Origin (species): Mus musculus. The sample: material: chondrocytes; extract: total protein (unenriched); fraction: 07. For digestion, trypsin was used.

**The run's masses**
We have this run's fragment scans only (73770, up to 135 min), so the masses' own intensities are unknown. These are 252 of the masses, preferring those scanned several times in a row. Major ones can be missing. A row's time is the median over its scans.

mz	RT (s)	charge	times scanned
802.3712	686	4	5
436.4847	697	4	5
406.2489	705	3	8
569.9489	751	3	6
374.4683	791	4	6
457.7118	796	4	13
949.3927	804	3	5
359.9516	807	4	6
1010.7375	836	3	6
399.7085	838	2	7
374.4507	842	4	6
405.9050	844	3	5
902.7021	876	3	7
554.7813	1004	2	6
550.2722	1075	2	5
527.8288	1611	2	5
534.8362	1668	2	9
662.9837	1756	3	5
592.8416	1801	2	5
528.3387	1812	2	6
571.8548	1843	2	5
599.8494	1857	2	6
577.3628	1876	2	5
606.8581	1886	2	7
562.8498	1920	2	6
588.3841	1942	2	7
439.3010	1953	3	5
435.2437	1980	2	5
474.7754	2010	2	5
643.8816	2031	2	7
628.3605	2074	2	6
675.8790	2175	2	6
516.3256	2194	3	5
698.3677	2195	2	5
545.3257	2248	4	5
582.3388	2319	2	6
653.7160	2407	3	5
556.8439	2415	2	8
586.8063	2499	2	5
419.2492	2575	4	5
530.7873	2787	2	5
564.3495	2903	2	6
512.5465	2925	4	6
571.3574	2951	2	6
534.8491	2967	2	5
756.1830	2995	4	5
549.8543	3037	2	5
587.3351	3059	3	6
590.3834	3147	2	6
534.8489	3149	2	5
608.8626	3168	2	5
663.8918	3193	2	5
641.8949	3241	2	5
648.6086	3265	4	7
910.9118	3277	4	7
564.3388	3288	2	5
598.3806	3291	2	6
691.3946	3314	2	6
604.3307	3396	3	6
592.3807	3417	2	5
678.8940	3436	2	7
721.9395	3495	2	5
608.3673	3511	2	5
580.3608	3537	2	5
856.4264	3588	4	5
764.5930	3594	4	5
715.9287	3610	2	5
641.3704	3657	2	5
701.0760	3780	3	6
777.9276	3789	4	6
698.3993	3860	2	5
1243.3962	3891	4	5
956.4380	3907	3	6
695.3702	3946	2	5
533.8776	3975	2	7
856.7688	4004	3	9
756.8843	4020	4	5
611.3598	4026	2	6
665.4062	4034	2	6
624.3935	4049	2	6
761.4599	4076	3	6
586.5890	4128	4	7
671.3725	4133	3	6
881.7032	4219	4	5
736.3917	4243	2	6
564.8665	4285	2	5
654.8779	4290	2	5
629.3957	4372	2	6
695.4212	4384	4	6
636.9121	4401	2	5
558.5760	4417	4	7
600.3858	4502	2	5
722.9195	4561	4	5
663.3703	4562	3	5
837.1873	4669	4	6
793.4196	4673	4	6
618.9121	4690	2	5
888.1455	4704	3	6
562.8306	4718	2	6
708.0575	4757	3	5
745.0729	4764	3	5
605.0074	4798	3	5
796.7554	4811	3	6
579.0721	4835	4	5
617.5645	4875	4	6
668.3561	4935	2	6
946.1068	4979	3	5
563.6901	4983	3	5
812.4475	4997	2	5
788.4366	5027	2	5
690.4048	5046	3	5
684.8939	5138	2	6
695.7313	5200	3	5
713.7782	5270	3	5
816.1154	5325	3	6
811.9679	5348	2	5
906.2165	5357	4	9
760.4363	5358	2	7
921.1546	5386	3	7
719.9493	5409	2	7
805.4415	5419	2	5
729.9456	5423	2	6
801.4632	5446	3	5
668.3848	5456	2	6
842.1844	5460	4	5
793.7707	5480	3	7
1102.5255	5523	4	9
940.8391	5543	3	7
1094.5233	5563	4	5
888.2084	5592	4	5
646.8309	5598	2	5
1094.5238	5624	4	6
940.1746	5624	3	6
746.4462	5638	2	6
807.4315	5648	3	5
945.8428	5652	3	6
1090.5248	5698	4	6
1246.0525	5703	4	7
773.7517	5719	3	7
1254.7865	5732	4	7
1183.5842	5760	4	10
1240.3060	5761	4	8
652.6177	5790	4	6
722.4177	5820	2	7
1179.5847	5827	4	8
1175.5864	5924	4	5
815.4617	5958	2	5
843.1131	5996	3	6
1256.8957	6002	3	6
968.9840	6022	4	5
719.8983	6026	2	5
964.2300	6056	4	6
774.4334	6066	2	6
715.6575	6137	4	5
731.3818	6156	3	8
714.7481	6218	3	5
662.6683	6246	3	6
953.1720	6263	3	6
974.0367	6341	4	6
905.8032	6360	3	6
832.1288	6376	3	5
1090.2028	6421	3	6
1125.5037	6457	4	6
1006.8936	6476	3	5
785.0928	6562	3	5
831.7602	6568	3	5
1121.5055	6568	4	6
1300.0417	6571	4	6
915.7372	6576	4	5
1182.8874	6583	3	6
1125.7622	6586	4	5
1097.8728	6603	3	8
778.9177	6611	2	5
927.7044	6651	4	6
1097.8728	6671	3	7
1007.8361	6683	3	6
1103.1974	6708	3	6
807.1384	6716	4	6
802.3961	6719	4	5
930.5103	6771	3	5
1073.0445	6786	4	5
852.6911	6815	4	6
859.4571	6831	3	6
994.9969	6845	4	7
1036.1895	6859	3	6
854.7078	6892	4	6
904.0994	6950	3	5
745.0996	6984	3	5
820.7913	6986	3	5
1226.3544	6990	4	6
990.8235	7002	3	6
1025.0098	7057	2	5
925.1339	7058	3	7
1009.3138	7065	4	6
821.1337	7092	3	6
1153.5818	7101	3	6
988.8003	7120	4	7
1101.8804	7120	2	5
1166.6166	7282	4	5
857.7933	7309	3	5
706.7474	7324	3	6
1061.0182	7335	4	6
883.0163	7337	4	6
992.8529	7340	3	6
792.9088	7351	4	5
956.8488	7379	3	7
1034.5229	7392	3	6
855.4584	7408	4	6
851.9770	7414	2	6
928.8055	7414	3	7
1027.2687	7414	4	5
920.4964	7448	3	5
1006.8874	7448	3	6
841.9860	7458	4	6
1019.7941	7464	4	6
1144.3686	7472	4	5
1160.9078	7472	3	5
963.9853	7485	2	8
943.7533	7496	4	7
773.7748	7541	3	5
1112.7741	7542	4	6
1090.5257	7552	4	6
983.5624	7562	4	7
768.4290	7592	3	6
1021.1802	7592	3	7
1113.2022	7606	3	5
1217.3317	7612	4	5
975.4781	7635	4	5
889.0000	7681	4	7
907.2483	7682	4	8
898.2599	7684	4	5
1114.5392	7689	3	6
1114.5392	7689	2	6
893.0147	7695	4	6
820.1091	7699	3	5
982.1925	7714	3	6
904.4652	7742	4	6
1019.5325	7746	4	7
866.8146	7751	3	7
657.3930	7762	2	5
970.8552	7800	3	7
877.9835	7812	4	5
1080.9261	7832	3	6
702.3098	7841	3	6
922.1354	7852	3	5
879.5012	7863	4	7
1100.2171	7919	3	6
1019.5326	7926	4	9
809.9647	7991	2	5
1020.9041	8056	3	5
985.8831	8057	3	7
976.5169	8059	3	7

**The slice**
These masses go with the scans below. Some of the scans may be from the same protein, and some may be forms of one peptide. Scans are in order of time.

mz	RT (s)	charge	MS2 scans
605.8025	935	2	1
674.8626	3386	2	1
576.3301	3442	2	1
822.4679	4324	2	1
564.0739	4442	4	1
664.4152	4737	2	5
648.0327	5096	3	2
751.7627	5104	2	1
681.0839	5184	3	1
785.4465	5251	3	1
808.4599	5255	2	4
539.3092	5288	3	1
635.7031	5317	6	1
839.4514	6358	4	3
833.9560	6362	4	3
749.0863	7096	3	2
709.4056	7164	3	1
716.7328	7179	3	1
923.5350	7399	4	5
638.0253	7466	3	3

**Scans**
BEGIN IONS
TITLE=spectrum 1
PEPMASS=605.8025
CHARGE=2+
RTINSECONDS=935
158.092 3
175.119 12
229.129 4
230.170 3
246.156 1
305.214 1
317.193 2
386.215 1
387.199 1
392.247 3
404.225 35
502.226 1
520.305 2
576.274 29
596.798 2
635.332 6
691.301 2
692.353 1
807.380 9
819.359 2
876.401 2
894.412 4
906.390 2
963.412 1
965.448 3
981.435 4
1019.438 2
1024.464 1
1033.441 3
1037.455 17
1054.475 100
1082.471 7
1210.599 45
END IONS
Explained peaks: 175.12 -> y1 +R, 246.16 -> y2 +A, 317.19 -> y3 +A, 404.23 -> y4 +S, 576.27 -> y6 +GD, 691.30 -> y7 +D, 819.36 -> y8 +Q, 392.25 -> b1 +(tmtpro)-S, 520.31 -> b2 +Q, 635.33 -> b3 +D, 692.35 -> b4 +G, 807.38 -> b5 +D, 894.41 -> b6 +S, 965.45 -> b7 +A, 158.09 -> y1-NH3, 229.13 -> y2-NH3, 386.22 -> y4-H2O, 387.20 -> y4-NH3, 502.23 -> y5-NH3, 876.40 -> b6-H2O, 596.80 -> parent-H2O²⁺, 1210.60 -> parent, 305.21 -> intact tag
Suggested sequence: (tmtpro)-SQDGDSAAR [secure, 99%]

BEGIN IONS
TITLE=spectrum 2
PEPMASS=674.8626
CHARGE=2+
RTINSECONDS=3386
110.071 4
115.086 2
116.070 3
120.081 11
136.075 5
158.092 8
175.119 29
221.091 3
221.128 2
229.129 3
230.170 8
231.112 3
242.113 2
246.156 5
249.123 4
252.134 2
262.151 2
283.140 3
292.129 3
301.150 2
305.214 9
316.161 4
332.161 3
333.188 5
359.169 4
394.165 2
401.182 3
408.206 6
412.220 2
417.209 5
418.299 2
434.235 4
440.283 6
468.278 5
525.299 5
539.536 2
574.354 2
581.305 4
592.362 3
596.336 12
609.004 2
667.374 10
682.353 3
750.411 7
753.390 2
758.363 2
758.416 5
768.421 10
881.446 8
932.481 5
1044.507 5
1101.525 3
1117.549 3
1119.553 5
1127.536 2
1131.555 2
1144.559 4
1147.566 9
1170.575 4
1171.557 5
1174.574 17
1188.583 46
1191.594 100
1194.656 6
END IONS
Explained peaks: 175.12 -> y1 +R, 246.16 -> y2 +A, 333.19 -> y3 +S, 434.24 -> y4 +T, 581.31 -> y5 +F, 682.35 -> y6 +T, 753.39 -> y7 +A, 881.45 -> y9 +GA, 468.28 -> b1 +(tmtpro)-Y, 525.30 -> b2 +G, 596.34 -> b3 +A, 667.37 -> b4 +A, 768.42 -> b5 +T, 158.09 -> y1-NH3, 229.13 -> y2-NH3, 316.16 -> y3-NH3, 417.21 -> y4-NH3, 750.41 -> b5-H2O, 440.28 -> a1, 301.15 -> internal-GAAT, 120.08 -> immonium F, 136.08 -> immonium Y, 305.21 -> intact tag
Suggested sequence: (tmtpro)-YGAATFTSAR [secure, 99%]

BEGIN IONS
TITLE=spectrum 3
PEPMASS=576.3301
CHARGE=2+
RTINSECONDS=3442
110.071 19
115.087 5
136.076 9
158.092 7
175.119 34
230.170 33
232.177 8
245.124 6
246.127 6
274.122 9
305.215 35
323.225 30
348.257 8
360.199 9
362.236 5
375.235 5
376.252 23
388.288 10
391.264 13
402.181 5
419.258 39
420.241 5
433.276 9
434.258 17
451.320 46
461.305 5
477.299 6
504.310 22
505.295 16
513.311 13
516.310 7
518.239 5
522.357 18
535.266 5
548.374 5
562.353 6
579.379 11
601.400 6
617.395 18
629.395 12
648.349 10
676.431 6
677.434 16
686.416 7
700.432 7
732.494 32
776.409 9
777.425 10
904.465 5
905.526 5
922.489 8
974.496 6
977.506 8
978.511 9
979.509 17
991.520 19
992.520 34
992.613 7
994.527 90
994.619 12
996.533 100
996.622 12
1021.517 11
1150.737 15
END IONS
Explained peaks: 175.12 -> y1 +R, 375.24 -> y3 +LS, 535.27 -> y4 +C(cam), 648.35 -> y5 +L, 360.20 -> y6²⁺ +A, 776.41 -> y7 +G, 376.25 -> b1 +(tmtpro)-A, 433.28 -> b2 +G, 504.31 -> b3 +A, 617.40 -> b4 +L, 777.43 -> b5 +C(cam), 158.09 -> y1-NH3, 245.12 -> y2-NH3, 518.24 -> y4-NH3, 348.26 -> a1, 305.22 -> intact tag
Suggested sequence: (tmtpro)-AGALC(cam)LSR [secure, 99%]

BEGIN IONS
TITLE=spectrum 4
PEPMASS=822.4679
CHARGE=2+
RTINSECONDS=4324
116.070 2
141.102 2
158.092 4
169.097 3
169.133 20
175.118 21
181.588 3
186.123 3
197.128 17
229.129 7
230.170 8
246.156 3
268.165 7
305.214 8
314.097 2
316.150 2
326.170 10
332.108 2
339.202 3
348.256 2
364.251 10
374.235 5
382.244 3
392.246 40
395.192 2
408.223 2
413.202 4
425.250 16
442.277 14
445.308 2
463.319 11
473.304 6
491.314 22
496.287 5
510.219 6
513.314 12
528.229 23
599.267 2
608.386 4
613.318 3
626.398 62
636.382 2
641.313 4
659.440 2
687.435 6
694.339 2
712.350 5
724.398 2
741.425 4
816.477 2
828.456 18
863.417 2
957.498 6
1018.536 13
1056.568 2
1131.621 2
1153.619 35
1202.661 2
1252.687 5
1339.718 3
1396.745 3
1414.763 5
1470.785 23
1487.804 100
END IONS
Explained peaks: 175.12 -> y1 +R, 246.16 -> y2 +A, 442.28 -> y4 +PV, 513.31 -> y5 +A, 626.40 -> y6 +I, 741.43 -> y7 +D, 828.46 -> y8 +S, 957.50 -> y9 +E, 1056.57 -> y10 +V, 1153.62 -> y11 +P, 1252.69 -> y12 +V, 392.25 -> b1 +(tmtpro)-S, 491.31 -> b2 +V, 687.44 -> b4 +PV, 816.48 -> b5 +E, 1018.54 -> b7 +SD, 1131.62 -> b8 +I, 1202.66 -> b9 +A, 158.09 -> y1-NH3, 229.13 -> y2-NH3, 425.25 -> y4-NH3, 496.29 -> y5-NH3, 724.40 -> y7-NH3, 473.30 -> b2-H2O, 364.25 -> a1, 463.32 -> a2, 659.44 -> a4, 141.10 -> internal-AP-CO, 169.10 -> internal-AP, 169.13 -> internal-VP-CO, 197.13 -> internal-VP, 268.17 -> internal-APV, 314.10 -> internal-ESD-H2O, 316.15 -> internal-VES, 326.17 -> internal-PVE, 332.11 -> internal-ESD, 339.20 -> internal-APVA, 413.20 -> internal-PVES, 528.23 -> internal-PVESD, 641.31 -> internal-PVESDI, 305.21 -> intact tag
Suggested sequence: (tmtpro)-SVPVESDIAPVAR [secure, 99%]

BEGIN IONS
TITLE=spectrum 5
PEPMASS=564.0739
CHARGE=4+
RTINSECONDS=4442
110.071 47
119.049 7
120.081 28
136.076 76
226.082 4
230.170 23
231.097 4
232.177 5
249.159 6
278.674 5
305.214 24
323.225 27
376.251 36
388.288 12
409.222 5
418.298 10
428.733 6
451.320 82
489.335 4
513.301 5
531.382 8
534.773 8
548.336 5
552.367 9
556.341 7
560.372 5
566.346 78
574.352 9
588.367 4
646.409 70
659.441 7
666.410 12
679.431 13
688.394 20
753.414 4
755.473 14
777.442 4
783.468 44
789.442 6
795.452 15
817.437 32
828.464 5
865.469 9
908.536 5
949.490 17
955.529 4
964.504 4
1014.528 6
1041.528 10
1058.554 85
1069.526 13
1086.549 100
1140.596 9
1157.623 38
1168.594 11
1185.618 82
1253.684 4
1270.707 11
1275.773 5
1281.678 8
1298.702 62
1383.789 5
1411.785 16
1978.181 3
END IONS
Explained peaks: 451.32 -> y1 +K(tmtpro), 566.35 -> y2 +D, 679.43 -> y3 +L, 949.49 -> b6, 1086.55 -> b7 +H, 1185.62 -> b8 +V, 1298.70 -> b9 +L, 1411.79 -> b10 +I, 548.34 -> y2-H2O, 817.44 -> b5-H2O, 1069.53 -> b7-NH3, 534.77 -> b7-H2O²⁺, 1168.59 -> b8-NH3, 1281.68 -> b9-NH3, 1058.55 -> a7, 1157.62 -> a8, 1270.71 -> a9, 1383.79 -> a10, 110.07 -> immonium H, 136.08 -> immonium Y, 305.21 -> intact tag
Suggested sequence: (tmtpro)-TEVSNNHVLIYLDK(tmtpro) [secure, 99%]

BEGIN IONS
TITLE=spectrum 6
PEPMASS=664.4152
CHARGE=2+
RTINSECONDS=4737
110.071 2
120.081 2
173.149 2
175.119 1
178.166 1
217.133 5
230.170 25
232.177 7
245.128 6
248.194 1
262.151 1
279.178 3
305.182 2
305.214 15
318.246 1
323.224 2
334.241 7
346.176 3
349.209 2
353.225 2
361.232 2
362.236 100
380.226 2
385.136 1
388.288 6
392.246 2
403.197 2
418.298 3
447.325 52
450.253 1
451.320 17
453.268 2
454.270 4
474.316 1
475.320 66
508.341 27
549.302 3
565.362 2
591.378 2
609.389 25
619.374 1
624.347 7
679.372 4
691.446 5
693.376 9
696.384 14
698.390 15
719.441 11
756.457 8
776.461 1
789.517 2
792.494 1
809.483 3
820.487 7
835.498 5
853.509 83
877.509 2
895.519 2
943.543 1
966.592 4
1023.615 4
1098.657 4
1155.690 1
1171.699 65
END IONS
Explained peaks: 451.32 -> y1 +K(tmtpro), 508.34 -> y2 +G, 609.39 -> y3 +T, 756.46 -> y4 +F, 853.51 -> y5 +P, 966.59 -> y6 +I, 362.24 -> b1 +(tmtpro)-G, 475.32 -> b2 +I, 719.44 -> b4 +PF, 820.49 -> b5 +T, 877.51 -> b6 +G, 591.38 -> y3-H2O, 835.50 -> y5-H2O, 334.24 -> a1, 447.33 -> a2, 691.45 -> a4, 792.49 -> a5, 217.13 -> internal-PF-CO, 245.13 -> internal-PF, 346.18 -> internal-PFT, 403.20 -> internal-PFTG, 120.08 -> immonium F, 305.21 -> intact tag
Suggested sequence: (tmtpro)-GIPFTGK(tmtpro) [secure, 99%]

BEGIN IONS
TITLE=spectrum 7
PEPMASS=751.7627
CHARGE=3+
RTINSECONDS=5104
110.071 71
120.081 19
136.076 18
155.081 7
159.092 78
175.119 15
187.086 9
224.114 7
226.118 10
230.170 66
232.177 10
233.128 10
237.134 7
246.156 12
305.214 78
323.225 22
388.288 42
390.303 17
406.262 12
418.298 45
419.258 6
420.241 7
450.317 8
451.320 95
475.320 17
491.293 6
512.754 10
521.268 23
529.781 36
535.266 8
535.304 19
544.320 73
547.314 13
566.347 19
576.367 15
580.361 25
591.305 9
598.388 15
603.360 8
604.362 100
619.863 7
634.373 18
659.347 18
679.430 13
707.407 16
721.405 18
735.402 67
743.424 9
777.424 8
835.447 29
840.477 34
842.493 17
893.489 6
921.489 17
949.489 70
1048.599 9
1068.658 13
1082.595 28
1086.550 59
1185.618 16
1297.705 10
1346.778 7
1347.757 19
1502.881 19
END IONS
The same neutral mass as scan 5, at another charge, but 11 min later. Shared peaks include scan 5's b6, b7, b8, y1, y2 and y3.
Explained peaks: 451.32 -> y1 +K(tmtpro), 566.35 -> y2 +D, 679.43 -> y3 +L, 842.49 -> y4 +Y, 1068.66 -> y6 +LI, 406.26 -> b1 +(tmtpro)-T, 535.30 -> b2 +E, 634.37 -> b3 +V, 721.41 -> b4 +S, 835.45 -> b5 +N, 949.49 -> b6 +N, 1086.55 -> b7 +H, 1185.62 -> b8 +V, 535.27 -> b7-NH3²⁺, 110.07 -> immonium H, 136.08 -> immonium Y, 305.21 -> intact tag
Suggested sequence: (tmtpro)-TEVSNNHVLIYLDK(tmtpro) [secure, 99%]

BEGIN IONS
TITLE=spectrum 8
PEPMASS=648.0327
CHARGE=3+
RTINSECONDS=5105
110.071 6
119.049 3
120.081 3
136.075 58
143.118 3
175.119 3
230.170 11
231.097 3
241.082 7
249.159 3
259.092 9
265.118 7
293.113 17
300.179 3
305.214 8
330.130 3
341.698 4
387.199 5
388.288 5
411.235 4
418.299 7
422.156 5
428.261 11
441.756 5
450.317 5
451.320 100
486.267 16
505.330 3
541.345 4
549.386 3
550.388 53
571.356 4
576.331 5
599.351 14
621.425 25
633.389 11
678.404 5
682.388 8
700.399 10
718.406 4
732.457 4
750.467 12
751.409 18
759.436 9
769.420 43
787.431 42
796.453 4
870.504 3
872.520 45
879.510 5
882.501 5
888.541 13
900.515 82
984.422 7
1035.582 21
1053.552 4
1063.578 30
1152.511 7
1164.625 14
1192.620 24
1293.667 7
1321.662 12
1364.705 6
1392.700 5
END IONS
Explained peaks: 451.32 -> y1 +K(tmtpro), 550.39 -> y2 +V, 621.43 -> y3 +A, 750.47 -> y4 +E, 879.51 -> y5 +E, 387.20 -> b3 +RTE, 486.27 -> b4 +V, 599.35 -> b5 +L, 300.18 -> b5²⁺, 700.40 -> b6 +T, 787.43 -> b7 +S, 900.52 -> b8 +L, 1063.58 -> b9 +Y, 1192.62 -> b10 +E, 1321.66 -> b11 +E, 1392.70 -> b12 +A, 732.46 -> y4-H2O, 682.39 -> b6-H2O, 341.70 -> b6-H2O²⁺, 769.42 -> b7-H2O, 882.50 -> b8-H2O, 441.76 -> b8-H2O²⁺, 571.36 -> a5, 759.44 -> a7, 872.52 -> a8, 1035.58 -> a9, 1164.63 -> a10, 1293.67 -> a11, 1364.71 -> a12, 231.10 -> internal-TE, 241.08 -> internal-EE-H2O, 259.09 -> internal-EE, 265.12 -> internal-YE-CO, 293.11 -> internal-YE, 330.13 -> internal-EEA, 422.16 -> internal-YEE, 136.08 -> immonium Y, 305.21 -> intact tag
Suggested sequence: RTEVLTSLYEEAVK(tmtpro) [secure, 99%]

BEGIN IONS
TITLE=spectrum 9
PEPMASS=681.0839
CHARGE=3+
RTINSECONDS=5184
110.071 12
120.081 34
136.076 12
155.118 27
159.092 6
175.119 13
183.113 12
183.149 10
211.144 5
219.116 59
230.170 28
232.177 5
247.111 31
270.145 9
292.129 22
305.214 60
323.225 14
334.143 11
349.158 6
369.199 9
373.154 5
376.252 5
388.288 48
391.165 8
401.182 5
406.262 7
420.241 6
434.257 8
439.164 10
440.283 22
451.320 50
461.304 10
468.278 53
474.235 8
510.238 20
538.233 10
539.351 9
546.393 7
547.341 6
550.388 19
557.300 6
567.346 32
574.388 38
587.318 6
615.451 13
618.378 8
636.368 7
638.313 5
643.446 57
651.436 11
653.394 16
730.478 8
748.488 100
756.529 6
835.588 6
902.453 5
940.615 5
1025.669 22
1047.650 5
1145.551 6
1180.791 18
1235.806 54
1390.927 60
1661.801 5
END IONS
Explained peaks: 451.32 -> y1 +K(tmtpro), 550.39 -> y2 +V, 651.44 -> y3 +T, 748.49 -> y4 +P, 1180.79 -> y5 +K(tmtpro), 1390.93 -> y7 +PL, 247.11 -> b2 +M(ox)V, 334.14 -> b3 +S, 391.17 -> b4 +G, 538.23 -> b5 +F, 730.48 -> y4-H2O, 183.11 -> b2-CH4SO, 270.15 -> b3-CH4SO, 373.15 -> b4-H2O, 474.24 -> b5-CH4SO, 587.32 -> b6-CH4SO, 219.12 -> a2, 510.24 -> a5, 292.13 -> internal-SGF, 643.45 -> internal-PLK(tmtpro), 756.53 -> internal-IPLK(tmtpro), 940.62 -> internal-PLK(tmtpro)PTV, 120.08 -> immonium F, 305.21 -> intact tag
Suggested sequence: M(ox)VSGFIPLK(tmtpro)PTVK(tmtpro) [secure, 99%]

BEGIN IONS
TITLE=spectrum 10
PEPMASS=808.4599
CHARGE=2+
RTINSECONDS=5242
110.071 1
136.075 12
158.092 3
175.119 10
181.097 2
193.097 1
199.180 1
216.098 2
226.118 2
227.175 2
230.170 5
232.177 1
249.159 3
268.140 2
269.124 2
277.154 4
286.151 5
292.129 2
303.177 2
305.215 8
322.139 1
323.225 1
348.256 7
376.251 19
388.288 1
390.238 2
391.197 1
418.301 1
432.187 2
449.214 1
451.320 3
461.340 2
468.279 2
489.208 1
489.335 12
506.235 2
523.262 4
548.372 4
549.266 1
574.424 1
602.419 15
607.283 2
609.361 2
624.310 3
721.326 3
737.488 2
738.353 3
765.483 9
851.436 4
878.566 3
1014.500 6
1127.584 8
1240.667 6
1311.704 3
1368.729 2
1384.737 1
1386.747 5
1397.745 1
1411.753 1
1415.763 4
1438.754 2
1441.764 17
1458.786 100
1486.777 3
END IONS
Explained peaks: 175.12 -> y1 +R, 303.18 -> y2 +Q, 523.26 -> y4 +GY, 624.31 -> y5 +T, 738.35 -> y6 +N, 851.44 -> y7 +L, 1014.50 -> y8 +Y, 1127.58 -> y9 +L, 1240.67 -> y10 +I, 376.25 -> b1 +(tmtpro)-A, 489.34 -> b2 +I, 602.42 -> b3 +L, 765.48 -> b4 +Y, 878.57 -> b5 +L, 158.09 -> y1-NH3, 286.15 -> y2-NH3, 449.21 -> y3-NH3, 506.24 -> y4-NH3, 607.28 -> y5-NH3, 721.33 -> y6-NH3, 348.26 -> a1, 461.34 -> a2, 574.42 -> a3, 737.49 -> a4, 199.18 -> internal-IL-CO, 216.10 -> internal-NT, 227.18 -> internal-IL, 249.16 -> internal-LY-CO, 277.15 -> internal-LY, 292.13 -> internal-YQ, 322.14 -> internal-TGY, 390.24 -> internal-ILY, 391.20 -> internal-YLN, 136.08 -> immonium Y, 305.22 -> intact tag
Suggested sequence: (tmtpro)-AILYLNTGYQR [secure, 99%]

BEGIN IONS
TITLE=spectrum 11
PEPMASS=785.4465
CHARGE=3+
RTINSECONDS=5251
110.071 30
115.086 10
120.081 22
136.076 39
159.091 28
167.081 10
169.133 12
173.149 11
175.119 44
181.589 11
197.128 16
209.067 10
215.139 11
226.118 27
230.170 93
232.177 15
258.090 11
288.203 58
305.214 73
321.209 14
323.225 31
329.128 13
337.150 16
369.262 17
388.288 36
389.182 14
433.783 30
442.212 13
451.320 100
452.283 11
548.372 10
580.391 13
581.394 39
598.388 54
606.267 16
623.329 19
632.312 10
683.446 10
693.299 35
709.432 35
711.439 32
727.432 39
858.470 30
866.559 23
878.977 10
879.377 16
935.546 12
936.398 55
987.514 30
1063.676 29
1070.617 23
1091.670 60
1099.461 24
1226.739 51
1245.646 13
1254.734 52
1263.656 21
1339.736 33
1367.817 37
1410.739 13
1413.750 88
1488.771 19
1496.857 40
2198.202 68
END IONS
Explained peaks: 451.32 -> y1 +K(tmtpro), 598.39 -> y2 +F, 727.43 -> y3 +E, 858.47 -> y4 +M, 987.51 -> y5 +E, 1263.66 -> y7 +YL, 1488.77 -> y9 +PQ, 369.26 -> b1²⁺ +(tmtpro)-K(tmtpro), 866.56 -> b2 +E, 433.78 -> b2²⁺, 1091.67 -> b4 +PQ, 1254.73 -> b5 +Y, 1367.82 -> b6 +L, 1496.86 -> b7 +E, 878.98 -> b9²⁺ +ME, 1245.65 -> y7-H2O, 623.33 -> y7-H2O²⁺, 1063.68 -> a4, 1226.74 -> a5, 389.18 -> internal-PQY, 120.08 -> immonium F, 136.08 -> immonium Y, 305.21 -> intact tag
Suggested sequence: (tmtpro)-K(tmtpro)EPQYLEMEFK(tmtpro) [secure, 99%]

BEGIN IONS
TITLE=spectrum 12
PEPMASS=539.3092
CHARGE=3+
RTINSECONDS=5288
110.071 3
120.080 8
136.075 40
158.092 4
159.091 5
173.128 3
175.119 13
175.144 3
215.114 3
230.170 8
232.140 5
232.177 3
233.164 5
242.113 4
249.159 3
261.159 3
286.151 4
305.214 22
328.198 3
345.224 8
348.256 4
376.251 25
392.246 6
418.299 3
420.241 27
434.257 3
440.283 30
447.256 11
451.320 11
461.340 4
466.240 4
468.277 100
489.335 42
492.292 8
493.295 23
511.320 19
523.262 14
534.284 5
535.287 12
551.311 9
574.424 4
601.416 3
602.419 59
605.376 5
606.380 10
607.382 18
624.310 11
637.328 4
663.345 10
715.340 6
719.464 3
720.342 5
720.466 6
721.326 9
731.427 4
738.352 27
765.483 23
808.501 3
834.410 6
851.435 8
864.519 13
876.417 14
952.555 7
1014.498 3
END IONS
Same neutral mass as scan 10, in a different charge state. Recurring here: that scan's b3, b4, y1, y4, y5, y6, y7 and y8.
Explained peaks: 175.12 -> y1 +R, 466.24 -> y3 +YQ, 523.26 -> y4 +G, 624.31 -> y5 +T, 738.35 -> y6 +N, 851.44 -> y7 +L, 1014.50 -> y8 +Y, 376.25 -> b1 +(tmtpro)-A, 489.34 -> b2 +I, 602.42 -> b3 +L, 765.48 -> b4 +Y, 158.09 -> y1-NH3, 286.15 -> y2-NH3, 720.34 -> y6-H2O, 721.33 -> y6-NH3, 834.41 -> y7-NH3, 348.26 -> a1, 461.34 -> a2, 574.42 -> a3, 136.08 -> immonium Y, 305.21 -> intact tag
Suggested sequence: (tmtpro)-AILYLNTGYQR [secure, 99%]

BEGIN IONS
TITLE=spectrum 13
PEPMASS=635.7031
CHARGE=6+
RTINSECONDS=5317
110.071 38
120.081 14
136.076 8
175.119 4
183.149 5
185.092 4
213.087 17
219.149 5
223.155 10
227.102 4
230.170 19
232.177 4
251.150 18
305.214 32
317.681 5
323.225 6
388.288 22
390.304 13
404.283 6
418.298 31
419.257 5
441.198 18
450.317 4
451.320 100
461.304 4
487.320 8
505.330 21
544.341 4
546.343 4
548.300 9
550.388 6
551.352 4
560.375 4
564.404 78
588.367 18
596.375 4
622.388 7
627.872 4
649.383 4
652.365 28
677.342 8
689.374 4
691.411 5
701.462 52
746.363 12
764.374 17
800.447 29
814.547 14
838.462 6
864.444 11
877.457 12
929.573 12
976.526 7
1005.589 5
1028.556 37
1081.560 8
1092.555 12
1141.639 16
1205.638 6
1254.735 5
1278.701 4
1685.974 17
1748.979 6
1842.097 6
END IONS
Explained peaks: 451.32 -> y1 +K(tmtpro), 550.39 -> y2 +V, 1005.59 -> y6, 419.26 -> b1 +(tmtpro)-N, 548.30 -> b2 +E, 677.34 -> b3 +E, 764.37 -> b4 +S, 877.46 -> b5 +L, 976.53 -> b6 +V, 746.36 -> b4-H2O, 1205.64 -> b8-NH3, 649.38 -> internal-TDK(tmtpro), 120.08 -> immonium F, 136.08 -> immonium Y, 305.21 -> intact tag
Suggested sequence: (tmtpro)-NEESLVFVQTDK(tmtpro)PIYK(tmtpro)PEQTVK(tmtpro) [probable, 90%]

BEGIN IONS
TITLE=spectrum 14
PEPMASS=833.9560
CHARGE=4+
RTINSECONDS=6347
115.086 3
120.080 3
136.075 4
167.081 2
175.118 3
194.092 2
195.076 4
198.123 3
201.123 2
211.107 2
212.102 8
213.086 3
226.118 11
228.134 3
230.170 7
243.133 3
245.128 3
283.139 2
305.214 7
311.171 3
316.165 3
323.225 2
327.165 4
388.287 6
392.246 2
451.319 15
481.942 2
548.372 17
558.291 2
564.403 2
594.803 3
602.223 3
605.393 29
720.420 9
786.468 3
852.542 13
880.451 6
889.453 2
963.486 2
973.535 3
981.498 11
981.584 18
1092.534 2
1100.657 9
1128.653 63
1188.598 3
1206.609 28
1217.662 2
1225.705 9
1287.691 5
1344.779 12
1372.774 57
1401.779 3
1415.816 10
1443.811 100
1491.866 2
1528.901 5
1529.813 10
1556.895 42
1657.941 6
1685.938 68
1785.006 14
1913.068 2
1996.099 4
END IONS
Explained peaks: 451.32 -> y1 +K(tmtpro), 548.37 -> y2 +P, 605.39 -> y3 +G, 720.42 -> y4 +D, 880.45 -> y5 +C(cam), 981.50 -> y6 +T, 1206.61 -> y8 +PQ, 852.54 -> b2 +(tmtpro)-K(tmtpro)D, 981.58 -> b3 +E, 1128.65 -> b4 +F, 1225.71 -> b5 +P, 1372.77 -> b6 +F, 1443.81 -> b7 +A, 1556.90 -> b8 +L, 1685.94 -> b9 +E, 1785.01 -> b10 +V, 1913.07 -> b11 +Q, 963.49 -> y6-H2O, 1092.53 -> y7-NH3, 1188.60 -> y8-H2O, 594.80 -> y8-H2O²⁺, 1996.10 -> b12-H2O, 1100.66 -> a4, 1344.78 -> a6, 1415.82 -> a7, 1528.90 -> a8, 1657.94 -> a9, 198.12 -> internal-PQ-CO, 226.12 -> internal-PQ, 228.13 -> internal-VQ, 243.13 -> internal-LE, 245.13 -> internal-FP, 316.17 -> internal-PFA, 327.17 -> internal-PQT, 558.29 -> internal-PFALE, 602.22 -> internal-PQTC(cam)D, 120.08 -> immonium F, 305.21 -> intact tag
Suggested sequence: (tmtpro)-K(tmtpro)DEFPFALEVQTLPQTC(cam)DGPK(tmtpro) [secure, 99%]

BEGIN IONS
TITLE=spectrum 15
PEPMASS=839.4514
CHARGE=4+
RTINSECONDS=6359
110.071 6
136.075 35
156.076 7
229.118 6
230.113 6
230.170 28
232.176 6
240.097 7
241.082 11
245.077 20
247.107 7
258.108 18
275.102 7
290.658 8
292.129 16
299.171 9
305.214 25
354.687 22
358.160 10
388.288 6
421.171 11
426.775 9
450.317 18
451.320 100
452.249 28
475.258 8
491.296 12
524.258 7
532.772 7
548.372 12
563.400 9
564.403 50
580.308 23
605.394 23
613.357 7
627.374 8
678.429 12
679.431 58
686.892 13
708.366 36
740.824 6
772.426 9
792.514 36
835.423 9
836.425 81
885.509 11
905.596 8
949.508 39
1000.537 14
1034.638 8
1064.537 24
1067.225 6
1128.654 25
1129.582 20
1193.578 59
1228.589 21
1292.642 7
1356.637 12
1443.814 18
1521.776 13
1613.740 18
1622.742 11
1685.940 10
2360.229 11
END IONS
Compared with scan 14, this peptide measures about 21.98 Da heavier. Recurring here: that scan's b4, b7, b9, y1, y2 and y3. Moved by the same mass: that scan's y8 to 1228.59.
Explained peaks: 451.32 -> y1 +K(tmtpro), 548.37 -> y2 +P, 605.39 -> y3 +G, 1228.59 -> y8, 835.42 -> y12²⁺, 426.78 -> b2²⁺ +(tmtpro)-K(tmtpro)D, 491.30 -> b3²⁺ +E, 1128.65 -> b4 +F, 613.36 -> b5²⁺ +P, 686.89 -> b6²⁺ +F, 1443.81 -> b7 +A, 1685.94 -> b9 +LE, 305.21 -> intact tag
Suggested sequence: (tmtpro)-K(tmtpro)DEFPFALEVQTLPQTC(cam)DGPK(tmtpro) and a sodium ion in place of a proton (+21.982 Da), position not fixed by the fragments [probable, 90%]

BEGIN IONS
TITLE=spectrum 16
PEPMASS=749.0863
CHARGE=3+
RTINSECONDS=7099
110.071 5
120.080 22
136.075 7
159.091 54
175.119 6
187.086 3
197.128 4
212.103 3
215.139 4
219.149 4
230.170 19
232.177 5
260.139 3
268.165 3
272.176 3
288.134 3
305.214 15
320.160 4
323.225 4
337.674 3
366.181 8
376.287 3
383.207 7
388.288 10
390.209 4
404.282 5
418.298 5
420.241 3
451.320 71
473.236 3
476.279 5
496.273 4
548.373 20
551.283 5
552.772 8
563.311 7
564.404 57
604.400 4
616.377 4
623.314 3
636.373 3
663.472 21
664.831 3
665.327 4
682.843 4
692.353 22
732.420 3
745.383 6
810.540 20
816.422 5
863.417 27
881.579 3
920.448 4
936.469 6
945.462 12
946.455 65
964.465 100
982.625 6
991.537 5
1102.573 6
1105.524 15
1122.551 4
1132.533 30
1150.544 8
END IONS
Explained peaks: 451.32 -> y1 +K(tmtpro), 564.40 -> y2 +L, 663.47 -> y3 +V, 810.54 -> y4 +F, 881.58 -> y5 +A, 982.63 -> y6 +T, 476.28 -> b2 +(tmtpro)-GN, 563.31 -> b3 +S, 692.35 -> b4 +E, 863.42 -> b6 +GN, 964.47 -> b7 +T, 1150.54 -> b8 +W, 946.46 -> b7-H2O, 1132.53 -> b8-H2O, 936.47 -> a7, 1122.55 -> a8, 197.13 -> internal-LT-H2O, 215.14 -> internal-LT, 260.14 -> internal-TW-CO, 288.13 -> internal-TW, 320.16 -> internal-TAF, 120.08 -> immonium F, 159.09 -> immonium W, 305.21 -> intact tag
Suggested sequence: (tmtpro)-GNSEGNTWLTAFVLK(tmtpro) [secure, 99%]

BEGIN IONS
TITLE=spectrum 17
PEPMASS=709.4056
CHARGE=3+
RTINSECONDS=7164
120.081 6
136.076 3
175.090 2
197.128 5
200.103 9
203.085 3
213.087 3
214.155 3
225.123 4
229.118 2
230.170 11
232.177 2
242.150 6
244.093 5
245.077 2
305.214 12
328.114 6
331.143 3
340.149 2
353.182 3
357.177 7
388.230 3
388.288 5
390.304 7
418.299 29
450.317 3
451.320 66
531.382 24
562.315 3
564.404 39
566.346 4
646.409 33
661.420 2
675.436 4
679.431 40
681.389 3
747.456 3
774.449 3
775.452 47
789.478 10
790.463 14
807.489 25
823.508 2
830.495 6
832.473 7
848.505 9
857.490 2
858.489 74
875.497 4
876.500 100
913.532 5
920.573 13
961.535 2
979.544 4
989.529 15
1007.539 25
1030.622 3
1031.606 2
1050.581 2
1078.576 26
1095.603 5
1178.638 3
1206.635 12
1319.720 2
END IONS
Explained peaks: 451.32 -> y1 +K(tmtpro), 564.40 -> y2 +L, 679.43 -> y3 +D, 807.49 -> y4 +Q, 920.57 -> y5 +L, 418.30 -> b1 +(tmtpro)-I, 531.38 -> b2 +I, 646.41 -> b3 +D, 775.45 -> b4 +E, 876.50 -> b5 +T, 1007.54 -> b6 +M, 1078.58 -> b7 +A, 1206.64 -> b8 +Q, 1319.72 -> b9 +L, 661.42 -> y3-H2O, 789.48 -> y4-H2O, 790.46 -> y4-NH3, 1030.62 -> y6-H2O, 1031.61 -> y6-NH3, 858.49 -> b5-H2O, 989.53 -> b6-H2O, 390.30 -> a1, 747.46 -> a4, 848.51 -> a5, 979.54 -> a6, 1050.58 -> a7, 1178.64 -> a8, 175.09 -> internal-MA-CO, 200.10 -> internal-AQ, 203.09 -> internal-MA, 214.16 -> internal-QL-CO, 229.12 -> internal-ID, 242.15 -> internal-QL, 244.09 -> internal-QD, 245.08 -> internal-DE, 331.14 -> internal-MAQ, 357.18 -> internal-LQD, 305.21 -> intact tag
Suggested sequence: (tmtpro)-IIDETMAQLQDLK(tmtpro) [secure, 99%]

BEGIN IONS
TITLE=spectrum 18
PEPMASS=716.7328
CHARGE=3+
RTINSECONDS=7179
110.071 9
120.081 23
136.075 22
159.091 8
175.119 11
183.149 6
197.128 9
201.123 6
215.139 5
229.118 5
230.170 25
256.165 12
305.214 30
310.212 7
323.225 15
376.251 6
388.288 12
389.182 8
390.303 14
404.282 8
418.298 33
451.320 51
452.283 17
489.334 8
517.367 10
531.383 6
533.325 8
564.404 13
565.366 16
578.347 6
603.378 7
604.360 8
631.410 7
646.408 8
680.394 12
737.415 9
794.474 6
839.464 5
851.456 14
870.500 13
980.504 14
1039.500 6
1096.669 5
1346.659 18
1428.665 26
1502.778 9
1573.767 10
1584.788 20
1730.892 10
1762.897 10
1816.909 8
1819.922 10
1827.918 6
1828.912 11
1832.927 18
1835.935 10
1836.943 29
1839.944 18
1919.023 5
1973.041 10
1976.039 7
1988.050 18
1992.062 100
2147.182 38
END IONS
Explained peaks: 451.32 -> y1 +K(tmtpro), 564.40 -> y2 +L, 1502.78 -> y10, 1730.89 -> y12 +ID, 418.30 -> b1 +(tmtpro)-I, 531.38 -> b2 +I, 646.41 -> b3 +D, 1584.79 -> b11, 390.30 -> a1, 305.21 -> intact tag
Suggested sequence: (tmtpro)-IIDETMAQLQDLK(tmtpro) plus a sodium ion in place of a proton (+21.982 Da), site not determined [uncertain, 40%]

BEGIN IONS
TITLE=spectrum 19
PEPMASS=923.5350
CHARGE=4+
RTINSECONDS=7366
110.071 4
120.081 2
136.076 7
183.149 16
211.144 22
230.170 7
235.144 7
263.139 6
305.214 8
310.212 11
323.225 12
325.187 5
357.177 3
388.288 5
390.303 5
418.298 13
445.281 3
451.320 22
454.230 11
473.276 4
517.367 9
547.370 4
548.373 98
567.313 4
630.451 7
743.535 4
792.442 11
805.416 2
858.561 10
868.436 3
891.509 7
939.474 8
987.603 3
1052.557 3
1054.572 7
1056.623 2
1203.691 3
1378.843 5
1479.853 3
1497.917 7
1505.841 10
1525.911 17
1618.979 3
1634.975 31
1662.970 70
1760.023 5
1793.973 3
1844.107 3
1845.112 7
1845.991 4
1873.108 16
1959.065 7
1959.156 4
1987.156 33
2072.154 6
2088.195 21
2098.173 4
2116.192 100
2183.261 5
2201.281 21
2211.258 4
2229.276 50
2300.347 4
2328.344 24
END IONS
Explained peaks: 451.32 -> y1 +K(tmtpro), 548.37 -> y2 +P, 792.44 -> y4 +ED, 891.51 -> y5 +V, 1054.57 -> y6 +Y, 1505.84 -> b23-NH3²⁺, 310.21 -> internal-LVP, 325.19 -> internal-PLN, 357.18 -> internal-LNE, 454.23 -> internal-PLNE, 473.28 -> internal-PLVY, 567.31 -> internal-PLNEL, 110.07 -> immonium H, 120.08 -> immonium F, 136.08 -> immonium Y, 305.21 -> intact tag
Suggested sequence: (tmtpro)-FRIVLLDESFHPLNELVPLVYVEDPK(tmtpro) via the M+1 peak [uncertain, 55%]

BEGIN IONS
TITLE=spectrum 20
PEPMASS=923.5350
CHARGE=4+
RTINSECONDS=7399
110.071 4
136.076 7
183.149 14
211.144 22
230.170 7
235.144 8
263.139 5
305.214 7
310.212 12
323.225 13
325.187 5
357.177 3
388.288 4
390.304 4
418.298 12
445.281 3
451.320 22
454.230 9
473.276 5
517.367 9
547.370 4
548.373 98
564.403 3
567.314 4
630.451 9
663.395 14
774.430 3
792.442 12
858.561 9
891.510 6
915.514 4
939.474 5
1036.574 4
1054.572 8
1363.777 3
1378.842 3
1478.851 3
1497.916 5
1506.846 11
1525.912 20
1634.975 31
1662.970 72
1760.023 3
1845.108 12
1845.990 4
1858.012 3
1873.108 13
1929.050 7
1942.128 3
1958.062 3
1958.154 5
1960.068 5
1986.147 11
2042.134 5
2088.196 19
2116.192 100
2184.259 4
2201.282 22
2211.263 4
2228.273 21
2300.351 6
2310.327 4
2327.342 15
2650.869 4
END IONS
Explained peaks: 451.32 -> y1 +K(tmtpro), 548.37 -> y2 +P, 663.40 -> y3 +D, 792.44 -> y4 +E, 891.51 -> y5 +V, 1054.57 -> y6 +Y, 1363.78 -> y9 +PLV, 774.43 -> y4-H2O, 1036.57 -> y6-H2O, 310.21 -> internal-LVP, 325.19 -> internal-PLN, 357.18 -> internal-LNE, 454.23 -> internal-PLNE, 473.28 -> internal-PLVY, 567.31 -> internal-PLNEL, 110.07 -> immonium H, 136.08 -> immonium Y, 305.21 -> intact tag
Suggested sequence: (tmtpro)-FRIVLLDESFHPLNELVPLVYVEDPK(tmtpro) via the M+1 peak [probable, 85%]

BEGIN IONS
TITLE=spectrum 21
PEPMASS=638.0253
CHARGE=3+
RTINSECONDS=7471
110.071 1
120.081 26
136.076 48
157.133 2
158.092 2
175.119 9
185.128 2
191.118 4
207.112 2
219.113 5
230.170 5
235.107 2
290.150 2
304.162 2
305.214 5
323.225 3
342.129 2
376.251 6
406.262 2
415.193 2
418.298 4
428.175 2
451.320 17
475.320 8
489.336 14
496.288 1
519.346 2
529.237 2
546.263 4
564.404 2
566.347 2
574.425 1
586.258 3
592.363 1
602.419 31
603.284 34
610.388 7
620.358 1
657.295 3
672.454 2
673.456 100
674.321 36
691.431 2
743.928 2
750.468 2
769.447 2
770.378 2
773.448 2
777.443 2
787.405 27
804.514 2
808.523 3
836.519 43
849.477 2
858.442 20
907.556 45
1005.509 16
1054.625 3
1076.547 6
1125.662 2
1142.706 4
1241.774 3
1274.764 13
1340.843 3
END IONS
Explained peaks: 175.12 -> y1 +R, 304.16 -> y2 +E, 546.26 -> y4 +NQ, 603.28 -> y5 +G, 674.32 -> y6 +A, 787.41 -> y7 +L, 858.44 -> y8 +A, 1005.51 -> y9 +F, 1076.55 -> y10 +A, 376.25 -> b1 +(tmtpro)-A, 489.34 -> b2 +L, 602.42 -> b3 +L, 673.46 -> b4 +A, 836.52 -> b5 +Y, 907.56 -> b6 +A, 1054.63 -> b7 +F, 1125.66 -> b8 +A, 158.09 -> y1-NH3, 415.19 -> y3-NH3, 529.24 -> y4-NH3, 586.26 -> y5-NH3, 657.30 -> y6-NH3, 770.38 -> y7-NH3, 574.43 -> a3, 808.52 -> a5, 157.13 -> internal-LA-CO, 185.13 -> internal-LA, 191.12 -> internal-AF-CO, 207.11 -> internal-AY-CO, 219.11 -> internal-AF, 235.11 -> internal-AY, 290.15 -> internal-AFA, 120.08 -> immonium F, 136.08 -> immonium Y, 305.21 -> intact tag
Suggested sequence: (tmtpro)-ALLAYAFALAGNQER [secure, 99%]

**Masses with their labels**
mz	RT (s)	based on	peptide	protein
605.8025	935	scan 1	(tmtpro)-SQDGDSAAR	Ints1
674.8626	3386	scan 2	(tmtpro)-YGAATFTSAR	A2M of Bos taurus, a contaminant
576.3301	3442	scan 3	(tmtpro)-AGALC(cam)LSR	A2M of Bos taurus, a contaminant
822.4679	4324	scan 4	(tmtpro)-SVPVESDIAPVAR	A2M of Bos taurus, a contaminant
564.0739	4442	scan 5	(tmtpro)-TEVSNNHVLIYLDK(tmtpro)	A2M of Bos taurus, a contaminant
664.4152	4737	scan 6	(tmtpro)-GIPFTGK(tmtpro)	A2M of Bos taurus, a contaminant
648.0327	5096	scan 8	RTEVLTSLYEEAVK(tmtpro)	A2M of Bos taurus, a contaminant
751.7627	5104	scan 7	(tmtpro)-TEVSNNHVLIYLDK(tmtpro)	A2M of Bos taurus, a contaminant
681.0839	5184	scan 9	M(ox)VSGFIPLK(tmtpro)PTVK(tmtpro)	A2M of Bos taurus, a contaminant
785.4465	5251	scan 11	(tmtpro)-K(tmtpro)EPQYLEMEFK(tmtpro)	Ints1
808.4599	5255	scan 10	(tmtpro)-AILYLNTGYQR	A2M of Bos taurus, a contaminant
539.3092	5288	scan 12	(tmtpro)-AILYLNTGYQR	A2M of Bos taurus, a contaminant
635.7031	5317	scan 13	(tmtpro)-NEESLVFVQTDK(tmtpro)PIYK(tmtpro)PEQTVK(tmtpro)	A2M of Bos taurus, a contaminant
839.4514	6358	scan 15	(tmtpro)-K(tmtpro)DEFPFALEVQTLPQTC(cam)DGPK(tmtpro) and a sodium ion in place of a proton (+21.982 Da), position not fixed by the fragments	A2M of Bos taurus, a contaminant
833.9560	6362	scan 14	(tmtpro)-K(tmtpro)DEFPFALEVQTLPQTC(cam)DGPK(tmtpro)	A2M of Bos taurus, a contaminant
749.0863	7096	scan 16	(tmtpro)-GNSEGNTWLTAFVLK(tmtpro)	A2M of Bos taurus, a contaminant
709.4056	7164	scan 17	(tmtpro)-IIDETMAQLQDLK(tmtpro)	Smc1a
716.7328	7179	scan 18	(tmtpro)-IIDETMAQLQDLK(tmtpro) with a sodium ion in place of a proton (+21.982 Da); the site is not settled (only a guess)	Smc1a, if the peptide is right
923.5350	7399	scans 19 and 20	(tmtpro)-FRIVLLDESFHPLNELVPLVYVEDPK(tmtpro) via the M+1 peak	A2M of Bos taurus, a contaminant
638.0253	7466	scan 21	(tmtpro)-ALLAYAFALAGNQER	A2M of Bos taurus, a contaminant

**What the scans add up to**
- Scans 1 and 11: 2 peptides of Integrator complex subunit 1 (Ints1, Q6P4S8). These scans cover residues 526-536 and 1752-1760 of its 2195 residues.
- Scans 2, 3, 4, 5, 6, 7, 8, 9, 10, 12, 13, 14, 15, 16, 20 and 21: 13 peptides of Alpha-2-macroglobulin (A2M, Q7SIH1, Bos taurus), a common contaminant. These scans cover residues 124-171, 362-368, 527-539, 769-776, 1041-1051, 1070-1084, 1185-1213, 1301-1310, 1373-1393, 1422-1434 and 1444-1457 of its 1510 residues. Scan 19 may belong here too.